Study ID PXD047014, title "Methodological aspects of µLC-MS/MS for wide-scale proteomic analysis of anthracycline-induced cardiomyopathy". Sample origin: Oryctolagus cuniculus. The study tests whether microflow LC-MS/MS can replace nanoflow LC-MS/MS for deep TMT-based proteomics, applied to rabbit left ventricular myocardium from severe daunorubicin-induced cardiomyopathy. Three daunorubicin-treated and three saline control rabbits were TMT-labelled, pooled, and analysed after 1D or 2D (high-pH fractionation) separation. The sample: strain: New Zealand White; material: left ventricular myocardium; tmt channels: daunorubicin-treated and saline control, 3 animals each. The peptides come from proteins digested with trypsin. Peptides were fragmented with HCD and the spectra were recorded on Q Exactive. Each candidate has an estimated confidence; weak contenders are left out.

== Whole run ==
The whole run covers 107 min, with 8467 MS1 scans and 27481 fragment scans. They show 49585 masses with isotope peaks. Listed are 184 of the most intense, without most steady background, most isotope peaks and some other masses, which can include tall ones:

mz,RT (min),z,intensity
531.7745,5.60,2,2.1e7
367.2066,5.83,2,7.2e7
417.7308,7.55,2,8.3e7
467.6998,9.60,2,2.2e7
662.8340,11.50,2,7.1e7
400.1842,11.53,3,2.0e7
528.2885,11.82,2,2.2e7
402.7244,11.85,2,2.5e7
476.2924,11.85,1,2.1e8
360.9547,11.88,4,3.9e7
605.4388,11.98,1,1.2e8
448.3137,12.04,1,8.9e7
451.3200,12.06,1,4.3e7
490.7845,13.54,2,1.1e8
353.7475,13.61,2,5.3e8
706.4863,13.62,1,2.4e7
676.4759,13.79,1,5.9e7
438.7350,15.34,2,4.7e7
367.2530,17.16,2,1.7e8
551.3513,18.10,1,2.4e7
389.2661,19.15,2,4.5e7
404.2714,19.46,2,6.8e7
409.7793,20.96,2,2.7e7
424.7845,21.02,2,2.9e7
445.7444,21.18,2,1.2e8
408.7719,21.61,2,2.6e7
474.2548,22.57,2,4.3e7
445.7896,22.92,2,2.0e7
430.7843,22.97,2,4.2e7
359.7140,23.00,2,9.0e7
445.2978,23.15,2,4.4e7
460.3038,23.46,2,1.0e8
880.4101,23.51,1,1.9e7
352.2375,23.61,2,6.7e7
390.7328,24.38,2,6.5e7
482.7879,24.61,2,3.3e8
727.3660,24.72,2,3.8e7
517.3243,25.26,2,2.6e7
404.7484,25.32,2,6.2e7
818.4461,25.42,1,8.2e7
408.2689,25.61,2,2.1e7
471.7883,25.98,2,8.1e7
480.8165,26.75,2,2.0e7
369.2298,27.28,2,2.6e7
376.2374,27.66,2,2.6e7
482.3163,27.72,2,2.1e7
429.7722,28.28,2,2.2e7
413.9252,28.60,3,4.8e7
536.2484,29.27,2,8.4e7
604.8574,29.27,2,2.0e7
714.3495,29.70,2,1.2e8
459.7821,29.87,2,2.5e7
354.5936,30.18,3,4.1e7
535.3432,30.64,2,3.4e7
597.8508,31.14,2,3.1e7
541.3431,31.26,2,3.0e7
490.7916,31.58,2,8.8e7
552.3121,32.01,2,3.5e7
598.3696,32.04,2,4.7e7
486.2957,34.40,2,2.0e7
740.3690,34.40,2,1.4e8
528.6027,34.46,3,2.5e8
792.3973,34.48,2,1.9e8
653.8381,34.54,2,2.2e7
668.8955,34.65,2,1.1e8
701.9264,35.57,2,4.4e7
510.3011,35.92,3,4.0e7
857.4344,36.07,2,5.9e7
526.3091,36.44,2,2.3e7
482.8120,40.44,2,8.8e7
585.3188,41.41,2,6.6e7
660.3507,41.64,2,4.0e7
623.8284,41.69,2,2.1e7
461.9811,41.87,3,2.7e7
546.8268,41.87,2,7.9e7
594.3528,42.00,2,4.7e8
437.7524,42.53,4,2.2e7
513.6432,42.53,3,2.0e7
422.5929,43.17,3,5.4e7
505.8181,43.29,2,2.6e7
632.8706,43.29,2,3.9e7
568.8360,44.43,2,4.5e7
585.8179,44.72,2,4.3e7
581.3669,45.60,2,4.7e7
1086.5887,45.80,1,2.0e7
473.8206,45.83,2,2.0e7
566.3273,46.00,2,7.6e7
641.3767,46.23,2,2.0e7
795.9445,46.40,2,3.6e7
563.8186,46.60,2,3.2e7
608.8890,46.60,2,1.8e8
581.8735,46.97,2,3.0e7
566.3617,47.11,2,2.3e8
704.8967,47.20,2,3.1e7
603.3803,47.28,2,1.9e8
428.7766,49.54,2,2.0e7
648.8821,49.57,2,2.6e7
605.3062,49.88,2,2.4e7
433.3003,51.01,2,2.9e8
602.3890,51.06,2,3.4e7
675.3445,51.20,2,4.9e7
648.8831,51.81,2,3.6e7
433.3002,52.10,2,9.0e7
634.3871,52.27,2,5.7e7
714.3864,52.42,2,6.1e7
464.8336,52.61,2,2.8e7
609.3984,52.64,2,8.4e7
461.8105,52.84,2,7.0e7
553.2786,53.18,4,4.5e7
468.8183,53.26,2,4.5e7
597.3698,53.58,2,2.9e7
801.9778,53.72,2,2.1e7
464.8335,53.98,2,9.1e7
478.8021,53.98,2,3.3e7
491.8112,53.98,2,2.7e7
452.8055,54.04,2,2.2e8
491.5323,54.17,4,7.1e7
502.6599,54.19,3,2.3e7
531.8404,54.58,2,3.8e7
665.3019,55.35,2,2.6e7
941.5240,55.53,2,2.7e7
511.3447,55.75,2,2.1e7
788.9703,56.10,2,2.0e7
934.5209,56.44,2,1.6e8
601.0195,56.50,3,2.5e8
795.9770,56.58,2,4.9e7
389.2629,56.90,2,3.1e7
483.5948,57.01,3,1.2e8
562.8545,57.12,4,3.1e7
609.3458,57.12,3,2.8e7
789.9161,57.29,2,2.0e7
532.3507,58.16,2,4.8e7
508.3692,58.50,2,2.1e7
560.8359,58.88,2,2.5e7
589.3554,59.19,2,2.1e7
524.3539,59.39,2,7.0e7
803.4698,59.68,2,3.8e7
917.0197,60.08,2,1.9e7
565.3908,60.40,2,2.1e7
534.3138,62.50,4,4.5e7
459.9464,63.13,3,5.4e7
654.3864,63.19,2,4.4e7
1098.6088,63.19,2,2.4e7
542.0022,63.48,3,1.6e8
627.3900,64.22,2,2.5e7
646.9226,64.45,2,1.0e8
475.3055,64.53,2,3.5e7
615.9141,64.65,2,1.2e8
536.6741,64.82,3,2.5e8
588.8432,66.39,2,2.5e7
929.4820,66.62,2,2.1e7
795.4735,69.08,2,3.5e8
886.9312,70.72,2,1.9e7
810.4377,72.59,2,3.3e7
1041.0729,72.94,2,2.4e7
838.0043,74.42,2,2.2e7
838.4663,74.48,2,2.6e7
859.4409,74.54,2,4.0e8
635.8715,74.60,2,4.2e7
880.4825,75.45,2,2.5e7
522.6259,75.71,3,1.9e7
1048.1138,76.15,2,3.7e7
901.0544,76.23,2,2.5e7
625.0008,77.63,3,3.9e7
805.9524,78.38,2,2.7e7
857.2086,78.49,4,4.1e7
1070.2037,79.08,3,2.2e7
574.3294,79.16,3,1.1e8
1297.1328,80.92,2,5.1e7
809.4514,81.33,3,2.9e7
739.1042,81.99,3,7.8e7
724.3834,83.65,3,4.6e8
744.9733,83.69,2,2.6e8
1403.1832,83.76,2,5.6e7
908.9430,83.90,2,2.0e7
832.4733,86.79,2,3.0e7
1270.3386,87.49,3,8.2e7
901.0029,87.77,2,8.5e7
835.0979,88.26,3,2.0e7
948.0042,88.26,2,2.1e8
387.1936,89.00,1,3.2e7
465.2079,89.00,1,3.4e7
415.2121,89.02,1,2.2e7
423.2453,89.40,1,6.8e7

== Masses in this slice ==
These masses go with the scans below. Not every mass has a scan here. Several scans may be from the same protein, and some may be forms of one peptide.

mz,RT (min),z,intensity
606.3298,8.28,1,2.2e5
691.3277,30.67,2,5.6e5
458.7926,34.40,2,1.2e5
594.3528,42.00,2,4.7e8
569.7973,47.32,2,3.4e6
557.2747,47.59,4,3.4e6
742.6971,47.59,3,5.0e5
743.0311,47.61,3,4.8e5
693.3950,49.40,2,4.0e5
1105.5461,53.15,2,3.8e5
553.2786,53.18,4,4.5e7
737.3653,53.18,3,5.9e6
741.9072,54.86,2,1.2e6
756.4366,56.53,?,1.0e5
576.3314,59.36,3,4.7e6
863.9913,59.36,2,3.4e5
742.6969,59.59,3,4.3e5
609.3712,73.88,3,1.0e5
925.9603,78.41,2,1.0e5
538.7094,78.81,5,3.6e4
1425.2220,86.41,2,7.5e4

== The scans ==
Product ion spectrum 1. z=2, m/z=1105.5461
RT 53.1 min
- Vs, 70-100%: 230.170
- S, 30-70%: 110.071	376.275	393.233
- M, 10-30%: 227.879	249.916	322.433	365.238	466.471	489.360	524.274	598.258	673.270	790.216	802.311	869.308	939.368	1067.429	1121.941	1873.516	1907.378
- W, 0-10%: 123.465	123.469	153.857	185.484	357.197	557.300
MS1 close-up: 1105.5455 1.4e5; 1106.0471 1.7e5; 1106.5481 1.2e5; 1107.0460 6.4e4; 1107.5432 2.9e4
Best candidate: (tmt)-YMC(mmts)EHQETISSHLK(tmt)
Assignment confidence: near certain, 99%
Next best: n/a
From: Albumin (ALB, P49065)
Ion assignments:
- 376.275: y1+ +K(tmt)
- 489.360: y2+ +L
- 393.233: b1+ +(tmt)-Y
- 524.274: b2+ +M
- 673.270: b3+ +C(mmts)
- 802.311: b4+ +E
- 939.368: b5+ +H
- 1067.429: b6+ +Q
- 365.238: a1+
- 110.071: immonium H
- 230.170: tag ion

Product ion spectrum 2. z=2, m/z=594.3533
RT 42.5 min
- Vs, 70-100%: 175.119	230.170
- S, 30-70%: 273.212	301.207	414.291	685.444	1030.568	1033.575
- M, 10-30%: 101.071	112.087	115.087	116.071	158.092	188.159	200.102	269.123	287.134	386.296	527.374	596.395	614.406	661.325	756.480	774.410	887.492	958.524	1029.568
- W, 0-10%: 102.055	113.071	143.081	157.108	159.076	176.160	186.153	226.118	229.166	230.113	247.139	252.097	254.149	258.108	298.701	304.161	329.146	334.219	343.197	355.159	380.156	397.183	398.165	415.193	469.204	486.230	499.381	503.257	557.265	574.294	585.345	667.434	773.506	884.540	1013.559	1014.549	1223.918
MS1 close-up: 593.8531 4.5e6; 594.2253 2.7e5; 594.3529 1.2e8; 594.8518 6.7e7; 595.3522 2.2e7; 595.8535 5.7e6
Best candidate: (tmt)-ALISAAQER
Assignment confidence: near certain, 99%
Next best: n/a
From: a variant or close relative of Albumin (ALB, P49065)
Ion assignments:
- 175.119: y1+ +R
- 304.161: y2+ +E
- 503.257: y4+ +AQ
- 574.294: y5+ +A
- 661.325: y6+ +S
- 774.410: y7+ +I
- 887.492: y8+ +L
- 301.207: b1+ +(tmt)-A
- 414.291: b2+ +L
- 527.374: b3+ +I
- 614.406: b4+ +S
- 685.444: b5+ +A
- 756.480: b6+ +A
- 884.540: b7+ +Q
- 157.108: y1-H2O+
- 158.092: y1-NH3+
- 287.134: y2-NH3+
- 415.193: y3-NH3+
- 486.230: y4-NH3+
- 557.265: y5-NH3+
- 596.395: b4-H2O+
- 667.434: b5-H2O+
- 273.212: a1+
- 386.296: a2+
- 499.381: a3+
- 585.345: precursor-H2O++
- 115.087: internal-AA-CO
- 143.081: internal-AA
- 159.076: internal-SA
- 200.102: internal-AQ
- 230.113: internal-SAA
- 258.108: internal-QE
- 329.146: internal-AQE
- 343.197: internal-ISAA
- 101.071: immonium Q
- 102.055: immonium E
- 112.087: immonium R-NH3
- 230.170: tag ion

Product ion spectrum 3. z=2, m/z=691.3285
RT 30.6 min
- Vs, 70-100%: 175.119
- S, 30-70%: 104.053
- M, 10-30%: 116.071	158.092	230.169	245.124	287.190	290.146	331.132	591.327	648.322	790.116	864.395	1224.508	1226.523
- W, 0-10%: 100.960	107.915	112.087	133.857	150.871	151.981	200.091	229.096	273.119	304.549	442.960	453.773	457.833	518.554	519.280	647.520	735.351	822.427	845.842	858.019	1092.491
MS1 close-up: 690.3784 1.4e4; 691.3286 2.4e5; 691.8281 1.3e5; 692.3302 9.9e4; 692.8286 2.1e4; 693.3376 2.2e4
Best candidate: (tmt)-GMTESEVEDR
Assignment confidence: near certain, 99%
Next best: n/a
From: Cullin-2 (CUL2, G1T810)
Ion assignments:
- 175.119: y1+ +R
- 290.146: y2+ +D
- 287.190: b1+ +(tmt)-G
- 519.280: b3+ +MT
- 648.322: b4+ +E
- 735.351: b5+ +S
- 864.395: b6+ +E
- 158.092: y1-NH3+
- 273.119: y2-NH3+
- 104.053: immonium M
- 112.087: immonium R-NH3
- 230.169: tag ion

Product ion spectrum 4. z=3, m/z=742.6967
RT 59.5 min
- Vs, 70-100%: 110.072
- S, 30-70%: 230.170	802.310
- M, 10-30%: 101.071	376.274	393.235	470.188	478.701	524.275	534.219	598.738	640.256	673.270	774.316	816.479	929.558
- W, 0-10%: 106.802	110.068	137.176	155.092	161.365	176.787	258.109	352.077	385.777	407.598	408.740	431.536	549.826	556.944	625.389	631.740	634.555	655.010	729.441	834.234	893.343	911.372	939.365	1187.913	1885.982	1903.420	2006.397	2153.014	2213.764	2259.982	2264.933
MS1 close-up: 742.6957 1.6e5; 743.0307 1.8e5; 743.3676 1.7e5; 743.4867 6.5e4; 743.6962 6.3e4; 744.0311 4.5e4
Against scan 1, the neutral mass is about 15.99 Da heavier. The peaks in common include that scan's b1+, b2+, b3+, b4+, b5+ and y1+.
Best candidate: (tmt)-YMC(mmts)EHQETISSH(ox)LK(tmt)
Assignment confidence: likely, 70%
Next best: n/a
From: Albumin (ALB, P49065), if the peptide is right
Ion assignments:
- 376.274: y1+ +K(tmt)
- 729.441: y4+ +SH(ox)L
- 816.479: y5+ +S
- 408.740: y5++
- 929.558: y6+ +I
- 393.235: b1+ +(tmt)-Y
- 524.275: b2+ +M
- 673.270: b3+ +C(mmts)
- 802.310: b4+ +E
- 939.365: b5+ +H
- 470.188: b5++
- 534.219: b6++ +Q
- 598.738: b7++ +E
- 625.389: y3-NH3+
- 640.256: b8-H2O++
- 774.316: a4+
- 911.372: a5+
- 258.109: internal-QE
- 101.071: immonium Q
- 110.072: immonium H
- 230.170: tag ion

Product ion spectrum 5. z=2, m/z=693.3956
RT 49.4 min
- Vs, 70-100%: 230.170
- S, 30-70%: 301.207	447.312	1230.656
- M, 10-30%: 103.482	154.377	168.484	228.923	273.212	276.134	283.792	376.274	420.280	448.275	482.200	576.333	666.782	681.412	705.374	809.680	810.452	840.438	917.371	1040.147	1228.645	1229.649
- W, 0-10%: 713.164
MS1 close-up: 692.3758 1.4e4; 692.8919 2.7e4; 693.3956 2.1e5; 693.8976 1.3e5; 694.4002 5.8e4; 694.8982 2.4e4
Best candidate: (tmt)-AFQEYAAK(tmt)
Assignment confidence: near certain, 99%
Next best: n/a
From: Complement component C6 (C6, A0A5F9DR45)
Ion assignments:
- 376.274: y1+ +K(tmt)
- 447.312: y2+ +A
- 681.412: y4+ +YA
- 810.452: y5+ +E
- 301.207: b1+ +(tmt)-A
- 448.275: b2+ +F
- 576.333: b3+ +Q
- 705.374: b4+ +E
- 273.212: a1+
- 420.280: a2+
- 276.134: internal-FQ
- 230.170: tag ion

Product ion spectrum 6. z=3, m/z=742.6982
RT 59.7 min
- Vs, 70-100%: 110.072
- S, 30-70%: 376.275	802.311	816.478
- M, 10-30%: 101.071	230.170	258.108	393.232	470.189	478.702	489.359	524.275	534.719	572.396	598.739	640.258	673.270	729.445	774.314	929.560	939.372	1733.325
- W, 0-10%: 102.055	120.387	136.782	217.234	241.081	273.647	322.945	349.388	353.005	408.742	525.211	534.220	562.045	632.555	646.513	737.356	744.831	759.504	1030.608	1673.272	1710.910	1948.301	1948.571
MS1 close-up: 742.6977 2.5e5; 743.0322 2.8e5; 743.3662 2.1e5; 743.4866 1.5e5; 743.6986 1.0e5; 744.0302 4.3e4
Relative to scan 1, the neutral mass is about 16.00 Da heavier. The peaks in common include that scan's b1+, b2+, b3+, b4+, b5+, y1+ and y2+.
Best candidate: (tmt)-YMC(mmts)EHQETISSH(ox)LK(tmt)
Assignment confidence: likely, 75%
Next best: n/a
From: Albumin (ALB, P49065), if the peptide is right
Ion assignments:
- 376.275: y1+ +K(tmt)
- 489.359: y2+ +L
- 729.445: y4+ +SH(ox)
- 816.478: y5+ +S
- 408.742: y5++
- 929.560: y6+ +I
- 1030.608: y7+ +T
- 393.232: b1+ +(tmt)-Y
- 524.275: b2+ +M
- 673.270: b3+ +C(mmts)
- 802.311: b4+ +E
- 939.372: b5+ +H
- 470.189: b5++
- 534.220: b6++ +Q
- 598.739: b7++ +E
- 525.211: b6-H2O++
- 640.258: b8-H2O++
- 774.314: a4+
- 258.108: internal-QE
- 101.071: immonium Q
- 102.055: immonium E
- 110.072: immonium H
- 230.170: tag ion

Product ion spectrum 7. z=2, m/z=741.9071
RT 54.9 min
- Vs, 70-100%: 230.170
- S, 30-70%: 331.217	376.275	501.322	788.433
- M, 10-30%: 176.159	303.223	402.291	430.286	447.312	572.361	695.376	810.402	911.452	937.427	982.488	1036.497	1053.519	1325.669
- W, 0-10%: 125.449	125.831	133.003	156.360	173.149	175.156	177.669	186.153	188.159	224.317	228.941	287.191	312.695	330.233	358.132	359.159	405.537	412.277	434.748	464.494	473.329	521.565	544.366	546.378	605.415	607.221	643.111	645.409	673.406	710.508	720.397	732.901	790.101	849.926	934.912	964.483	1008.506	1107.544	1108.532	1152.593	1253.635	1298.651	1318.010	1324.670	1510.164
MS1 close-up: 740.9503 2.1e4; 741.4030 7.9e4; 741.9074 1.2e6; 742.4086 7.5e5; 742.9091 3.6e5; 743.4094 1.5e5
Best candidate: (tmt)-TVAATDC(mmts)VAK(tmt)
Assignment confidence: near certain, 99%
Next best: n/a
From: Alpha-2-HS-glycoprotein (AHSG, P80191)
Ion assignments:
- 376.275: y1+ +K(tmt)
- 447.312: y2+ +A
- 546.378: y3+ +V
- 695.376: y4+ +C(mmts)
- 810.402: y5+ +D
- 911.452: y6+ +T
- 982.488: y7+ +A
- 1053.519: y8+ +A
- 1152.593: y9+ +V
- 331.217: b1+ +(tmt)-T
- 430.286: b2+ +V
- 501.322: b3+ +A
- 572.361: b4+ +A
- 673.406: b5+ +T
- 788.433: b6+ +D
- 937.427: b7+ +C(mmts)
- 1036.497: b8+ +V
- 1107.544: b9+ +A
- 964.483: y7-H2O+
- 412.277: b2-H2O+
- 303.223: a1+
- 402.291: a2+
- 473.329: a3+
- 544.366: a4+
- 645.409: a5+
- 1008.506: a8+
- 732.901: precursor-H2O++
- 230.170: tag ion

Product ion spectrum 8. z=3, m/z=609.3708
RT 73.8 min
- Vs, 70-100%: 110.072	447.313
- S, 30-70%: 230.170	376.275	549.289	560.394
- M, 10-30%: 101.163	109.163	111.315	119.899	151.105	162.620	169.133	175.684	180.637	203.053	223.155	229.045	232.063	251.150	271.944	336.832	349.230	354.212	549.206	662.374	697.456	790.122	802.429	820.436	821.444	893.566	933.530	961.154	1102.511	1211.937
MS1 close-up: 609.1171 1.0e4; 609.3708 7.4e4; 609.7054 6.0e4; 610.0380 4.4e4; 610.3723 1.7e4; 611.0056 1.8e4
Best candidate: (tmt)-SMTLTGLPVHLAK(tmt)
Assignment confidence: near certain, 99%
Next best: n/a
From: E3 ubiquitin-protein ligase (DTX3L, G1U0X0)
Ion assignments:
- 376.275: y1+ +K(tmt)
- 447.313: y2+ +A
- 560.394: y3+ +L
- 697.456: y4+ +H
- 349.230: y4++
- 893.566: y6+ +PV
- 549.289: b3+ +(tmt)-SMT
- 662.374: b4+ +L
- 820.436: b6+ +TG
- 933.530: b7+ +L
- 802.429: b6-H2O+
- 223.155: internal-HL-CO
- 251.150: internal-HL
- 110.072: immonium H
- 230.170: tag ion

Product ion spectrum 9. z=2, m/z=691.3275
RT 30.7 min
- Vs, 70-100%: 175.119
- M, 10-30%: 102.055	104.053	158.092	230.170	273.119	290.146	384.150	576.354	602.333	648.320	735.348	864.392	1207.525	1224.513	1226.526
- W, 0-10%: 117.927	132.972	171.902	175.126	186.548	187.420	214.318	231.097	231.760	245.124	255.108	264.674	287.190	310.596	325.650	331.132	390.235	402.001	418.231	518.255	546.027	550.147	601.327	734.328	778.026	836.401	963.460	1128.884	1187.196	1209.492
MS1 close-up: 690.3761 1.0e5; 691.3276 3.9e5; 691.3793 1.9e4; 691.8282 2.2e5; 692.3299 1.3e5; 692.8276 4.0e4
The same precursor as scan 3 and at about the same time. The peaks in common include that scan's b1+, b4+, b5+, b6+, y1+ and y2+.
Best candidate: (tmt)-GMTESEVEDR
Assignment confidence: near certain, 99%
Next best: n/a
From: Cullin-2 (CUL2, G1T810)
Ion assignments:
- 175.119: y1+ +R
- 290.146: y2+ +D
- 518.255: y4+ +VE
- 734.328: y6+ +SE
- 287.190: b1+ +(tmt)-G
- 418.231: b2+ +M
- 648.320: b4+ +TE
- 735.348: b5+ +S
- 864.392: b6+ +E
- 963.460: b7+ +V
- 1207.525: b9+ +ED
- 158.092: y1-NH3+
- 273.119: y2-NH3+
- 390.235: a2+
- 836.401: a6+
- 231.097: internal-TE
- 102.055: immonium E
- 104.053: immonium M
- 230.170: tag ion

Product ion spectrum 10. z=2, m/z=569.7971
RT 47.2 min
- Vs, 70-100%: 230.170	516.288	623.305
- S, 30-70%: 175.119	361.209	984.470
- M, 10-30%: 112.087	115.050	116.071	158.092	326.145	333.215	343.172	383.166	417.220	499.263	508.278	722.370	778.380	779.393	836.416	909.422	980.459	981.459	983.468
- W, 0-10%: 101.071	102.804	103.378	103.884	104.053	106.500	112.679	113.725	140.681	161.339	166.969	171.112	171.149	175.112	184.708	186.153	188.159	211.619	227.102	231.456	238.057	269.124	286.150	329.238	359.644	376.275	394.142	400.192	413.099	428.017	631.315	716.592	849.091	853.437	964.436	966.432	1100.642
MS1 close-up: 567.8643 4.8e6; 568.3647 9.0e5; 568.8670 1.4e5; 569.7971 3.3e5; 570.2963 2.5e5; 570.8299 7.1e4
Best candidate: (tmt)-MFDVGGQR
Assignment confidence: near certain, 99%
Next best: n/a
From: Guanine nucleotide-binding protein G(s) subunit alpha (LOC100008904, A0A5F9DVF8)
Ion assignments:
- 175.119: y1+ +R
- 417.220: y4+ +GGQ
- 516.288: y5+ +V
- 631.315: y6+ +D
- 778.380: y7+ +F
- 361.209: b1+ +(tmt)-M
- 508.278: b2+ +F
- 623.305: b3+ +D
- 722.370: b4+ +V
- 779.393: b5+ +G
- 836.416: b6+ +G
- 158.092: y1-NH3+
- 286.150: y2-NH3+
- 343.172: y3-NH3+
- 400.192: y4-NH3+
- 499.263: y5-NH3+
- 333.215: a1+
- 115.050: internal-GG
- 101.071: immonium Q
- 104.053: immonium M
- 112.087: immonium R-NH3
- 230.170: tag ion

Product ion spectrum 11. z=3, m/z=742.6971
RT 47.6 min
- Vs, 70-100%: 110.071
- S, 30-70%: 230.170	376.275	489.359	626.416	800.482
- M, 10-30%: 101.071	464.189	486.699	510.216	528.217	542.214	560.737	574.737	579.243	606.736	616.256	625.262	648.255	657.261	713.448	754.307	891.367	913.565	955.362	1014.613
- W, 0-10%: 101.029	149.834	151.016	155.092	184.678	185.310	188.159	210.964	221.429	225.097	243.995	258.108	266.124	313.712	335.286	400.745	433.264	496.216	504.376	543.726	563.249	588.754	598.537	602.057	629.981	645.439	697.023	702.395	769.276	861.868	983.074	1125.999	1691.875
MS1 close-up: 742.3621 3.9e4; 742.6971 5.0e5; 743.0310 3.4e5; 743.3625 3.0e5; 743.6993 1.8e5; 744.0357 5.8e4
Relative to scan 1, this peptide measures about 15.99 Da heavier. Recurring here: scan 1's y1+ and y2+. Moved by the same mass: scan 1's b5+ to 955.362.
Best candidate: (tmt)-YM(ox)C(mmts)EHQETISSHLK(tmt)
Assignment confidence: near certain, 99%
Next best: n/a
From: Albumin (ALB, P49065)
Ion assignments:
- 376.275: y1+ +K(tmt)
- 489.359: y2+ +L
- 626.416: y3+ +H
- 313.712: y3++
- 713.448: y4+ +S
- 800.482: y5+ +S
- 400.745: y5++
- 913.565: y6+ +I
- 1014.613: y7+ +T
- 955.362: b5+
- 542.214: b6++ +Q
- 606.736: b7++ +E
- 657.261: b8++ +T
- 625.262: b3-CH4SO+
- 754.307: b4-CH4SO+
- 891.367: b5-CH4SO+
- 648.255: b8-H2O++
- 225.097: internal-SH
- 258.108: internal-QE
- 266.124: internal-HQ
- 496.216: internal-HQET
- 101.071: immonium Q
- 110.071: immonium H
- 230.170: tag ion

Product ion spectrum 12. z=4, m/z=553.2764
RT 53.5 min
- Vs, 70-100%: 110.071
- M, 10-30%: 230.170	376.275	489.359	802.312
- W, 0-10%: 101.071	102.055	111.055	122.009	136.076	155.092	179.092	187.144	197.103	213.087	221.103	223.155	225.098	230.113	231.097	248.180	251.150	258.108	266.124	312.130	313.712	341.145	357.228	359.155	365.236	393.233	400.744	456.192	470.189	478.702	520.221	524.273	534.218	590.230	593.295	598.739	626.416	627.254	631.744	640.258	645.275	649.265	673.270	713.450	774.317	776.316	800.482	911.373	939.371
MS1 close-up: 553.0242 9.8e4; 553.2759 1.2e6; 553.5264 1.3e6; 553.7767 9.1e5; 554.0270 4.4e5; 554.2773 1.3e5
Same neutral mass as scan 1, at another charge and at about the same time. Recurring here: scan 1's b1+, b2+, b3+, b4+, b5+, y1+ and y2+.
Best candidate: (tmt)-YMC(mmts)EHQETISSHLK(tmt)
Assignment confidence: near certain, 99%
Next best: n/a
From: Albumin (ALB, P49065)
Ion assignments:
- 376.275: y1+ +K(tmt)
- 489.359: y2+ +L
- 626.416: y3+ +H
- 313.712: y3++
- 713.450: y4+ +S
- 357.228: y4++
- 800.482: y5+ +S
- 400.744: y5++
- 393.233: b1+ +(tmt)-Y
- 524.273: b2+ +M
- 673.270: b3+ +C(mmts)
- 802.312: b4+ +E
- 939.371: b5+ +H
- 470.189: b5++
- 534.218: b6++ +Q
- 598.739: b7++ +E
- 649.265: b8++ +T
- 590.230: b7-NH3++
- 640.258: b8-H2O++
- 365.236: a1+
- 645.275: a3+
- 774.317: a4+
- 911.373: a5+
- 197.103: internal-SH-CO
- 213.087: internal-ET-H2O
- 223.155: internal-HL-CO
- 225.098: internal-SH
- 230.113: internal-QE-CO
- 231.097: internal-ET
- 251.150: internal-HL
- 258.108: internal-QE
- 266.124: internal-HQ
- 312.130: internal-SSH
- 341.145: internal-QET-H2O
- 359.155: internal-QET
- 101.071: immonium Q
- 102.055: immonium E
- 110.071: immonium H
- 136.076: immonium Y
- 230.170: tag ion

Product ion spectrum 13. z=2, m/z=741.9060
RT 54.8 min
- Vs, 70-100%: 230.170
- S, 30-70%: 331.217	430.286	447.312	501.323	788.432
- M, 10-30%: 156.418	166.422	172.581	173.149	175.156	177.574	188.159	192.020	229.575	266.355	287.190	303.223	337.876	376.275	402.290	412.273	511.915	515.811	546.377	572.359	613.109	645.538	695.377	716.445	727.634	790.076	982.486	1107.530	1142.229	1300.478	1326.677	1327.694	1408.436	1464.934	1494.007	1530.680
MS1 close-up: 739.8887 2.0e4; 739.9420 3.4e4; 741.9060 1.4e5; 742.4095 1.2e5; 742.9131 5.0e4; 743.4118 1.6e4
Same precursor as scan 7 and at about the same time. The peaks in common include scan 7's b4+, b6+, b9+, y1+, y2+, y3+, y4+ and y7+.
Best candidate: (tmt)-TVAATDC(mmts)VAK(tmt)
Assignment confidence: near certain, 99%
Next best: n/a
From: Alpha-2-HS-glycoprotein (AHSG, P80191)
Ion assignments:
- 376.275: y1+ +K(tmt)
- 447.312: y2+ +A
- 546.377: y3+ +V
- 695.377: y4+ +C(mmts)
- 982.486: y7+ +ATD
- 331.217: b1+ +(tmt)-T
- 430.286: b2+ +V
- 501.323: b3+ +A
- 572.359: b4+ +A
- 788.432: b6+ +TD
- 1107.530: b9+ +C(mmts)VA
- 412.273: b2-H2O+
- 303.223: a1+
- 402.290: a2+
- 230.170: tag ion

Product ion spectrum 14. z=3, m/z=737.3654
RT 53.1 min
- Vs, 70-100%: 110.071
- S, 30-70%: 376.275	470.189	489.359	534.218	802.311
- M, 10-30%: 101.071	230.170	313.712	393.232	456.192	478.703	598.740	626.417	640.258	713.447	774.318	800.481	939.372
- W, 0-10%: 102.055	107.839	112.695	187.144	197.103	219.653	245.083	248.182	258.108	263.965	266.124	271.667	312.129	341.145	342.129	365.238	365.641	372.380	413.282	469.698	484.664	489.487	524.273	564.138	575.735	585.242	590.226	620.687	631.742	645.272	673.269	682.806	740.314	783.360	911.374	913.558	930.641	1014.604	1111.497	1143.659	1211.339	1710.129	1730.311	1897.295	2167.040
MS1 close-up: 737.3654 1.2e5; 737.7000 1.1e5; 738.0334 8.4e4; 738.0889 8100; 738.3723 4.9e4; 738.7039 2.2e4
The same neutral mass as scan 12, in a different charge state and at about the same time. Recurring here: scan 12's b6++, b7++, y1+, y2+, y3+, y3++, y4+ and y5+.
Best candidate: (tmt)-YMC(mmts)EHQETISSHLK(tmt)
Assignment confidence: near certain, 99%
Next best: n/a
From: Albumin (ALB, P49065)
Ion assignments:
- 376.275: y1+ +K(tmt)
- 489.359: y2+ +L
- 626.417: y3+ +H
- 313.712: y3++
- 713.447: y4+ +S
- 800.481: y5+ +S
- 913.558: y6+ +I
- 1014.604: y7+ +T
- 1143.659: y8+ +E
- 393.232: b1+ +(tmt)-Y
- 524.273: b2+ +M
- 673.269: b3+ +C(mmts)
- 802.311: b4+ +E
- 939.372: b5+ +H
- 470.189: b5++
- 534.218: b6++ +Q
- 598.740: b7++ +E
- 590.226: b7-NH3++
- 640.258: b8-H2O++
- 740.314: b10-H2O++
- 365.238: a1+
- 645.272: a3+
- 774.318: a4+
- 911.374: a5+
- 258.108: internal-QE
- 266.124: internal-HQ
- 312.129: internal-SSH
- 101.071: immonium Q
- 102.055: immonium E
- 110.071: immonium H
- 230.170: tag ion

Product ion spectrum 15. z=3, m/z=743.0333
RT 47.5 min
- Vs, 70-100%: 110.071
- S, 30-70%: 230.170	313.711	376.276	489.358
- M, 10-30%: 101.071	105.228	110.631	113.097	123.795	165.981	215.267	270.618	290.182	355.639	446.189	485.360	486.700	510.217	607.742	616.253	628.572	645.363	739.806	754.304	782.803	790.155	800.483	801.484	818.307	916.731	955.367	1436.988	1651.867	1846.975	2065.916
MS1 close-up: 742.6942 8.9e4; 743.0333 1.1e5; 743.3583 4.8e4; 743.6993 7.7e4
Best candidate: (tmt)-YM(ox)C(mmts)EHQETISSHLK(tmt) at M+1
Assignment confidence: very likely, 85%
Next best: n/a
From: Albumin (ALB, P49065)
Ion assignments:
- 376.276: y1+ +K(tmt)
- 489.358: y2+ +L
- 313.711: y3++ +H
- 800.483: y5+ +SS
- 818.307: b4+
- 955.367: b5+ +H
- 754.304: b4-CH4SO+
- 101.071: immonium Q
- 110.071: immonium H
- 230.170: tag ion
- 801.484: y5+ M+1

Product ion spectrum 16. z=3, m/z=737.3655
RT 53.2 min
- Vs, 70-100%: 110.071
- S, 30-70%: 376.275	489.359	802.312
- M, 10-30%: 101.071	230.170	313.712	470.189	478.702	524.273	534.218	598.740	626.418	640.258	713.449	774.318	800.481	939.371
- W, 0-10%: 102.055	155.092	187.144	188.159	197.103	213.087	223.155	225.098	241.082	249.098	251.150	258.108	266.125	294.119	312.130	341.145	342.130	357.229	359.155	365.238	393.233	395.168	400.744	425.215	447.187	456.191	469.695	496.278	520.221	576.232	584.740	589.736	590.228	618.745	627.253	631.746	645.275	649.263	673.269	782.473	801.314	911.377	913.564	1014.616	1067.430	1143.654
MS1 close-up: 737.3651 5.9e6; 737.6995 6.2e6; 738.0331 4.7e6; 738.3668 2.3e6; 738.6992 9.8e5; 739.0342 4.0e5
Same precursor as scan 14 and at about the same time. The peaks in common include that scan's y2+, y3+, y3++, y4+, y5+, y6+, y7+ and y8+.
Best candidate: (tmt)-YMC(mmts)EHQETISSHLK(tmt)
Assignment confidence: near certain, 99%
Next best: n/a
From: Albumin (ALB, P49065)
Ion assignments:
- 376.275: y1+ +K(tmt)
- 489.359: y2+ +L
- 626.418: y3+ +H
- 313.712: y3++
- 713.449: y4+ +S
- 357.229: y4++
- 800.481: y5+ +S
- 400.744: y5++
- 913.564: y6+ +I
- 1014.616: y7+ +T
- 1143.654: y8+ +E
- 393.233: b1+ +(tmt)-Y
- 524.273: b2+ +M
- 673.269: b3+ +C(mmts)
- 802.312: b4+ +E
- 939.371: b5+ +H
- 470.189: b5++
- 1067.430: b6+ +Q
- 534.218: b6++
- 598.740: b7++ +E
- 649.263: b8++ +T
- 782.473: y5-H2O+
- 589.736: b7-H2O++
- 590.228: b7-NH3++
- 640.258: b8-H2O++
- 365.238: a1+
- 496.278: a2+
- 645.275: a3+
- 774.318: a4+
- 911.377: a5+
- 197.103: internal-SH-CO
- 223.155: internal-HL-CO
- 225.098: internal-SH
- 251.150: internal-HL
- 258.108: internal-QE
- 266.125: internal-HQ
- 294.119: internal-SSH-H2O
- 312.130: internal-SSH
- 341.145: internal-QET-H2O
- 359.155: internal-QET
- 395.168: internal-EHQ
- 425.215: internal-ISSH
- 101.071: immonium Q
- 102.055: immonium E
- 110.071: immonium H
- 230.170: tag ion

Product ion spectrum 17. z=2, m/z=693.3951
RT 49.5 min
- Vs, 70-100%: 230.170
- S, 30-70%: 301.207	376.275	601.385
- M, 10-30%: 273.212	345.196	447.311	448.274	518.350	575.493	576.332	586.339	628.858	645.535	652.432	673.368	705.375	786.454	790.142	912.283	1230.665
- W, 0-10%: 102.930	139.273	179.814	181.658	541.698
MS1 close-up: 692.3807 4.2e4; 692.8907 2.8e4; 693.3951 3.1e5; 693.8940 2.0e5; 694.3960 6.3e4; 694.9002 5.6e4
Same precursor as scan 5 and at about the same time. Recurring here: that scan's b1+, b2+, b3+, b4+, y1+ and y2+.
Best candidate: (tmt)-AFQEYAAK(tmt)
Assignment confidence: near certain, 99%
Next best: n/a
From: Complement component C6 (C6, A0A5F9DR45)
Ion assignments:
- 376.275: y1+ +K(tmt)
- 447.311: y2+ +A
- 518.350: y3+ +A
- 301.207: b1+ +(tmt)-A
- 448.274: b2+ +F
- 576.332: b3+ +Q
- 705.375: b4+ +E
- 273.212: a1+
- 230.170: tag ion

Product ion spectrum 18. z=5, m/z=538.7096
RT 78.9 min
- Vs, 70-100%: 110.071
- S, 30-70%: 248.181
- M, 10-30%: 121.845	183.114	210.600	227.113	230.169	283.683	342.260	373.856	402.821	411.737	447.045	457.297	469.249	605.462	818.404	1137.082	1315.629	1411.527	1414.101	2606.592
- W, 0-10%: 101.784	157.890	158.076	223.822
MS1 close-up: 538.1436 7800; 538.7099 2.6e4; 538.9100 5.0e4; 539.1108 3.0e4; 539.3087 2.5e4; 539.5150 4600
Best candidate: no reliable match

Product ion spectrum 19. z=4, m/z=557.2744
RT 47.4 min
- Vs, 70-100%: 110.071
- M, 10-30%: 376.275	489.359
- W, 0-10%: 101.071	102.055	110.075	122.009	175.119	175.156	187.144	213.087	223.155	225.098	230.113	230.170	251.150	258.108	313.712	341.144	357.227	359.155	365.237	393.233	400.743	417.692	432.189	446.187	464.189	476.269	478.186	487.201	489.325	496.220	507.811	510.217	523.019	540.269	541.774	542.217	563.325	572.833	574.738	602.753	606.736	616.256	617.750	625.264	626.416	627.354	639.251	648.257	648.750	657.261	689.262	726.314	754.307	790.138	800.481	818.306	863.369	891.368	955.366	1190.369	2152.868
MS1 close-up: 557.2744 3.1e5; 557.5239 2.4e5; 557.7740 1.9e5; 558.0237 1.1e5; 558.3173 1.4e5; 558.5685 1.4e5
The same neutral mass as scan 11, in a different charge state and at about the same time. Recurring here: that scan's b7++, b8++, y1+, y2+, y3+, y3++, y5+ and y5++.
Best candidate: (tmt)-YM(ox)C(mmts)EHQETISSHLK(tmt)
Assignment confidence: near certain, 99%
Next best: n/a
From: Albumin (ALB, P49065)
Ion assignments:
- 376.275: y1+ +K(tmt)
- 489.359: y2+ +L
- 626.416: y3+ +H
- 313.712: y3++
- 357.227: y4++ +S
- 800.481: y5+ +S
- 400.743: y5++
- 507.811: y7++ +TI
- 393.233: b1+ +(tmt)-Y
- 540.269: b2+ +M(ox)
- 689.262: b3+ +C(mmts)
- 818.306: b4+ +E
- 955.366: b5+ +H
- 478.186: b5++
- 542.217: b6++ +Q
- 606.736: b7++ +E
- 657.261: b8++ +T
- 563.325: y8-H2O++
- 627.354: y9-H2O++
- 476.269: b2-CH4SO+
- 625.264: b3-CH4SO+
- 754.307: b4-CH4SO+
- 891.368: b5-CH4SO+
- 648.257: b8-H2O++
- 648.750: b8-NH3++
- 365.237: a1+
- 223.155: internal-HL-CO
- 225.098: internal-SH
- 230.113: internal-QE-CO
- 251.150: internal-HL
- 258.108: internal-QE
- 341.144: internal-QET-H2O
- 359.155: internal-QET
- 101.071: immonium Q
- 102.055: immonium E
- 110.071: immonium H
- 230.170: tag ion

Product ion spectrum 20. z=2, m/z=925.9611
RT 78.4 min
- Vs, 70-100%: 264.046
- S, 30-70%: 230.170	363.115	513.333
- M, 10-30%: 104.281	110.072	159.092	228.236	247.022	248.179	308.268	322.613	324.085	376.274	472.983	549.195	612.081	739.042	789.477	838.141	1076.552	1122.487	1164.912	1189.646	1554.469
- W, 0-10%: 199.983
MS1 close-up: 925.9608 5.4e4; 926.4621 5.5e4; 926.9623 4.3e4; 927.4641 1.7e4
Best candidate: C(mmts)NVWILDGDLYHK(tmt)
Assignment confidence: near certain, 99%
Next best: n/a
From: Dynein light intermediate chain (DYNC1LI2, G1SM56)
Ion assignments:
- 376.274: y1+ +K(tmt)
- 513.333: y2+ +H
- 789.477: y4+ +LY
- 1076.552: y7+ +DGD
- 1189.646: y8+ +L
- 264.046: b2+ +C(mmts)N
- 363.115: b3+ +V
- 549.195: b4+ +W
- 247.022: b2-NH3+
- 110.072: immonium H
- 159.092: immonium W
- 230.170: tag ion

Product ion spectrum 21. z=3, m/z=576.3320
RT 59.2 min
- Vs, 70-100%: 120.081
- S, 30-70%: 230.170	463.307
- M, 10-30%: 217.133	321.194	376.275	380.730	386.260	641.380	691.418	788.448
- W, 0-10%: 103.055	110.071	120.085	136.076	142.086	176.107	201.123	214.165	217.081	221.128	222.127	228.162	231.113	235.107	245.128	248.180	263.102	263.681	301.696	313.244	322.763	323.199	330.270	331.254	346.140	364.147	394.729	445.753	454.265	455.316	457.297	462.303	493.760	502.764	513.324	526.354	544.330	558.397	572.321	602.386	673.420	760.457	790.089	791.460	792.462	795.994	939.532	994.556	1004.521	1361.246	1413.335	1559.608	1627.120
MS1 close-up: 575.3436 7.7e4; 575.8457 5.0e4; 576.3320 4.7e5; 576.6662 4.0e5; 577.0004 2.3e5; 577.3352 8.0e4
Best candidate: FPK(tmt)ADFTDISK(tmt)
Assignment confidence: near certain, 99%
Next best: n/a
From: Albumin (ALB, P49065)
Ion assignments:
- 376.275: y1+ +K(tmt)
- 463.307: y2+ +S
- 691.418: y4+ +DI
- 792.462: y5+ +T
- 939.532: y6+ +F
- 245.128: b2+ +FP
- 602.386: b3+ +K(tmt)
- 301.696: b3++
- 673.420: b4+ +A
- 788.448: b5+ +D
- 394.729: b5++
- 217.133: a2+
- 760.457: a5+
- 201.123: internal-IS
- 217.081: internal-TD
- 235.107: internal-DF-CO
- 263.102: internal-DF
- 346.140: internal-DFT-H2O
- 364.147: internal-DFT
- 455.316: internal-PK(tmt)
- 526.354: internal-PK(tmt)A
- 544.330: internal-K(tmt)AD
- 641.380: internal-PK(tmt)AD
- 120.081: immonium F
- 230.170: tag ion

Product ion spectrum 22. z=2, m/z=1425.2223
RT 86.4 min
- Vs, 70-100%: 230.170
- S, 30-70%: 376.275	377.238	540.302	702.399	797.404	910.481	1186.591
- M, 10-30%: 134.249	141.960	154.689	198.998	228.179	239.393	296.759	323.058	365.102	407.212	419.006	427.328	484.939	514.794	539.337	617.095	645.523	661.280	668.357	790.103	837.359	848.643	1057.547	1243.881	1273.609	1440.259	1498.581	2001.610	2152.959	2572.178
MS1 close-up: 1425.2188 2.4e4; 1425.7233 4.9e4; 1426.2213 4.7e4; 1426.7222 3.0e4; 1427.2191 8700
Best candidate: (tmt)-FYQEIFESPFLTETGEYYK(tmt)
Assignment confidence: near certain, 99%
Next best: n/a
From: Cullin-2 (CUL2, G1T810)
Ion assignments:
- 376.275: y1+ +K(tmt)
- 539.337: y2+ +Y
- 702.399: y3+ +Y
- 377.238: b1+ +(tmt)-F
- 540.302: b2+ +Y
- 668.357: b3+ +Q
- 797.404: b4+ +E
- 910.481: b5+ +I
- 1057.547: b6+ +F
- 1186.591: b7+ +E
- 1273.609: b8+ +S
- 230.170: tag ion

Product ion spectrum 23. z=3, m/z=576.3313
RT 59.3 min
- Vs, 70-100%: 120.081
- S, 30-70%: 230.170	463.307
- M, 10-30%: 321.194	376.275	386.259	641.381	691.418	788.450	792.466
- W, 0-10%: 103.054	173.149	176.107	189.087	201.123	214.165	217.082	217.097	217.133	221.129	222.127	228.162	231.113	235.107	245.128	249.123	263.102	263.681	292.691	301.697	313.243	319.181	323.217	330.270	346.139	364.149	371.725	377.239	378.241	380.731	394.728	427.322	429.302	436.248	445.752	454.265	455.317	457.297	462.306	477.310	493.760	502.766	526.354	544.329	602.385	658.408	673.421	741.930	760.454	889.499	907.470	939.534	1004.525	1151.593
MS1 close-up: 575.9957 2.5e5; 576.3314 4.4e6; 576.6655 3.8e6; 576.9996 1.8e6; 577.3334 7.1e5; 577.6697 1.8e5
The same precursor as scan 21 and at about the same time. Shared peaks include that scan's b4+, b5+, b5++, y1+, y2+, y4+, y5+ and y6+.
Best candidate: FPK(tmt)ADFTDISK(tmt)
Assignment confidence: near certain, 99%
Next best: n/a
From: Albumin (ALB, P49065)
Ion assignments:
- 376.275: y1+ +K(tmt)
- 463.307: y2+ +S
- 691.418: y4+ +DI
- 792.466: y5+ +T
- 939.534: y6+ +F
- 741.930: y9++ +K(tmt)AD
- 245.128: b2+ +FP
- 602.385: b3+ +K(tmt)
- 301.697: b3++
- 673.421: b4+ +A
- 788.450: b5+ +D
- 394.728: b5++
- 1151.593: b8+ +FTD
- 292.691: b3-H2O++
- 217.133: a2+
- 760.454: a5+
- 189.087: internal-TD-CO
- 201.123: internal-IS
- 217.082: internal-TD
- 221.129: internal-FT-CO
- 231.113: internal-FT-H2O
- 235.107: internal-DF-CO
- 249.123: internal-FT
- 263.102: internal-DF
- 346.139: internal-DFT-H2O
- 364.149: internal-DFT
- 427.322: internal-PK(tmt)-CO
- 429.302: internal-K(tmt)A
- 455.317: internal-PK(tmt)
- 526.354: internal-PK(tmt)A
- 544.329: internal-K(tmt)AD
- 641.381: internal-PK(tmt)AD
- 889.499: internal-PK(tmt)ADFT
- 120.081: immonium F
- 230.170: tag ion

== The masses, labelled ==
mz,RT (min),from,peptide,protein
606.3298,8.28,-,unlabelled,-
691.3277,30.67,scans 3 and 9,(tmt)-GMTESEVEDR,CUL2
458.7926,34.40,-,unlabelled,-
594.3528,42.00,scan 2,(tmt)-ALISAAQER,a variant or close relative of ALB
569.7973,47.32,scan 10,(tmt)-MFDVGGQR,Guanine nucleotide-binding protein G(s) subunit alpha (A0A5F9DVF8)
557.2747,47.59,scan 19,(tmt)-YM(ox)C(mmts)EHQETISSHLK(tmt),ALB
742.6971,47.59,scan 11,(tmt)-YM(ox)C(mmts)EHQETISSHLK(tmt),ALB
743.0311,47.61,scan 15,(tmt)-YM(ox)C(mmts)EHQETISSHLK(tmt) at M+1,ALB
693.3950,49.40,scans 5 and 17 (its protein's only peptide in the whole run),(tmt)-AFQEYAAK(tmt),Complement component C6 (A0A5F9DR45) (rests on one peptide)
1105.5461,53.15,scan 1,(tmt)-YMC(mmts)EHQETISSHLK(tmt),ALB
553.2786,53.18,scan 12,(tmt)-YMC(mmts)EHQETISSHLK(tmt),ALB
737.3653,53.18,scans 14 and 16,(tmt)-YMC(mmts)EHQETISSHLK(tmt),ALB
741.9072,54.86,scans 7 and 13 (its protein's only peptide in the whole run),(tmt)-TVAATDC(mmts)VAK(tmt),AHSG (rests on one peptide)
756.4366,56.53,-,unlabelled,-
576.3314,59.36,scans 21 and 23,FPK(tmt)ADFTDISK(tmt),ALB
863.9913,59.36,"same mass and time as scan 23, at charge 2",FPK(tmt)ADFTDISK(tmt),ALB
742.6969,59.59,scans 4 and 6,(tmt)-YMC(mmts)EHQETISSH(ox)LK(tmt) (uncertain),"ALB, if the peptide is right"
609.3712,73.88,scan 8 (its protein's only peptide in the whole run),(tmt)-SMTLTGLPVHLAK(tmt),DTX3L (rests on one peptide)
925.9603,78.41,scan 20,C(mmts)NVWILDGDLYHK(tmt),DYNC1LI2
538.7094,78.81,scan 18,unlabelled,-
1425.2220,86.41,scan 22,(tmt)-FYQEIFESPFLTETGEYYK(tmt),CUL2

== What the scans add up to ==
- Scans 1, 2, 11, 12, 14, 15, 16, 19, 21 and 23: 3 peptides of Albumin (ALB, P49065) or of its close relatives. Scans 4 and 6 may belong here too.
- Scans 3, 9 and 22: 2 peptides of Cullin-2 (CUL2, G1T810). These scans cover residues 202-220 and 405-414 of its 745 residues.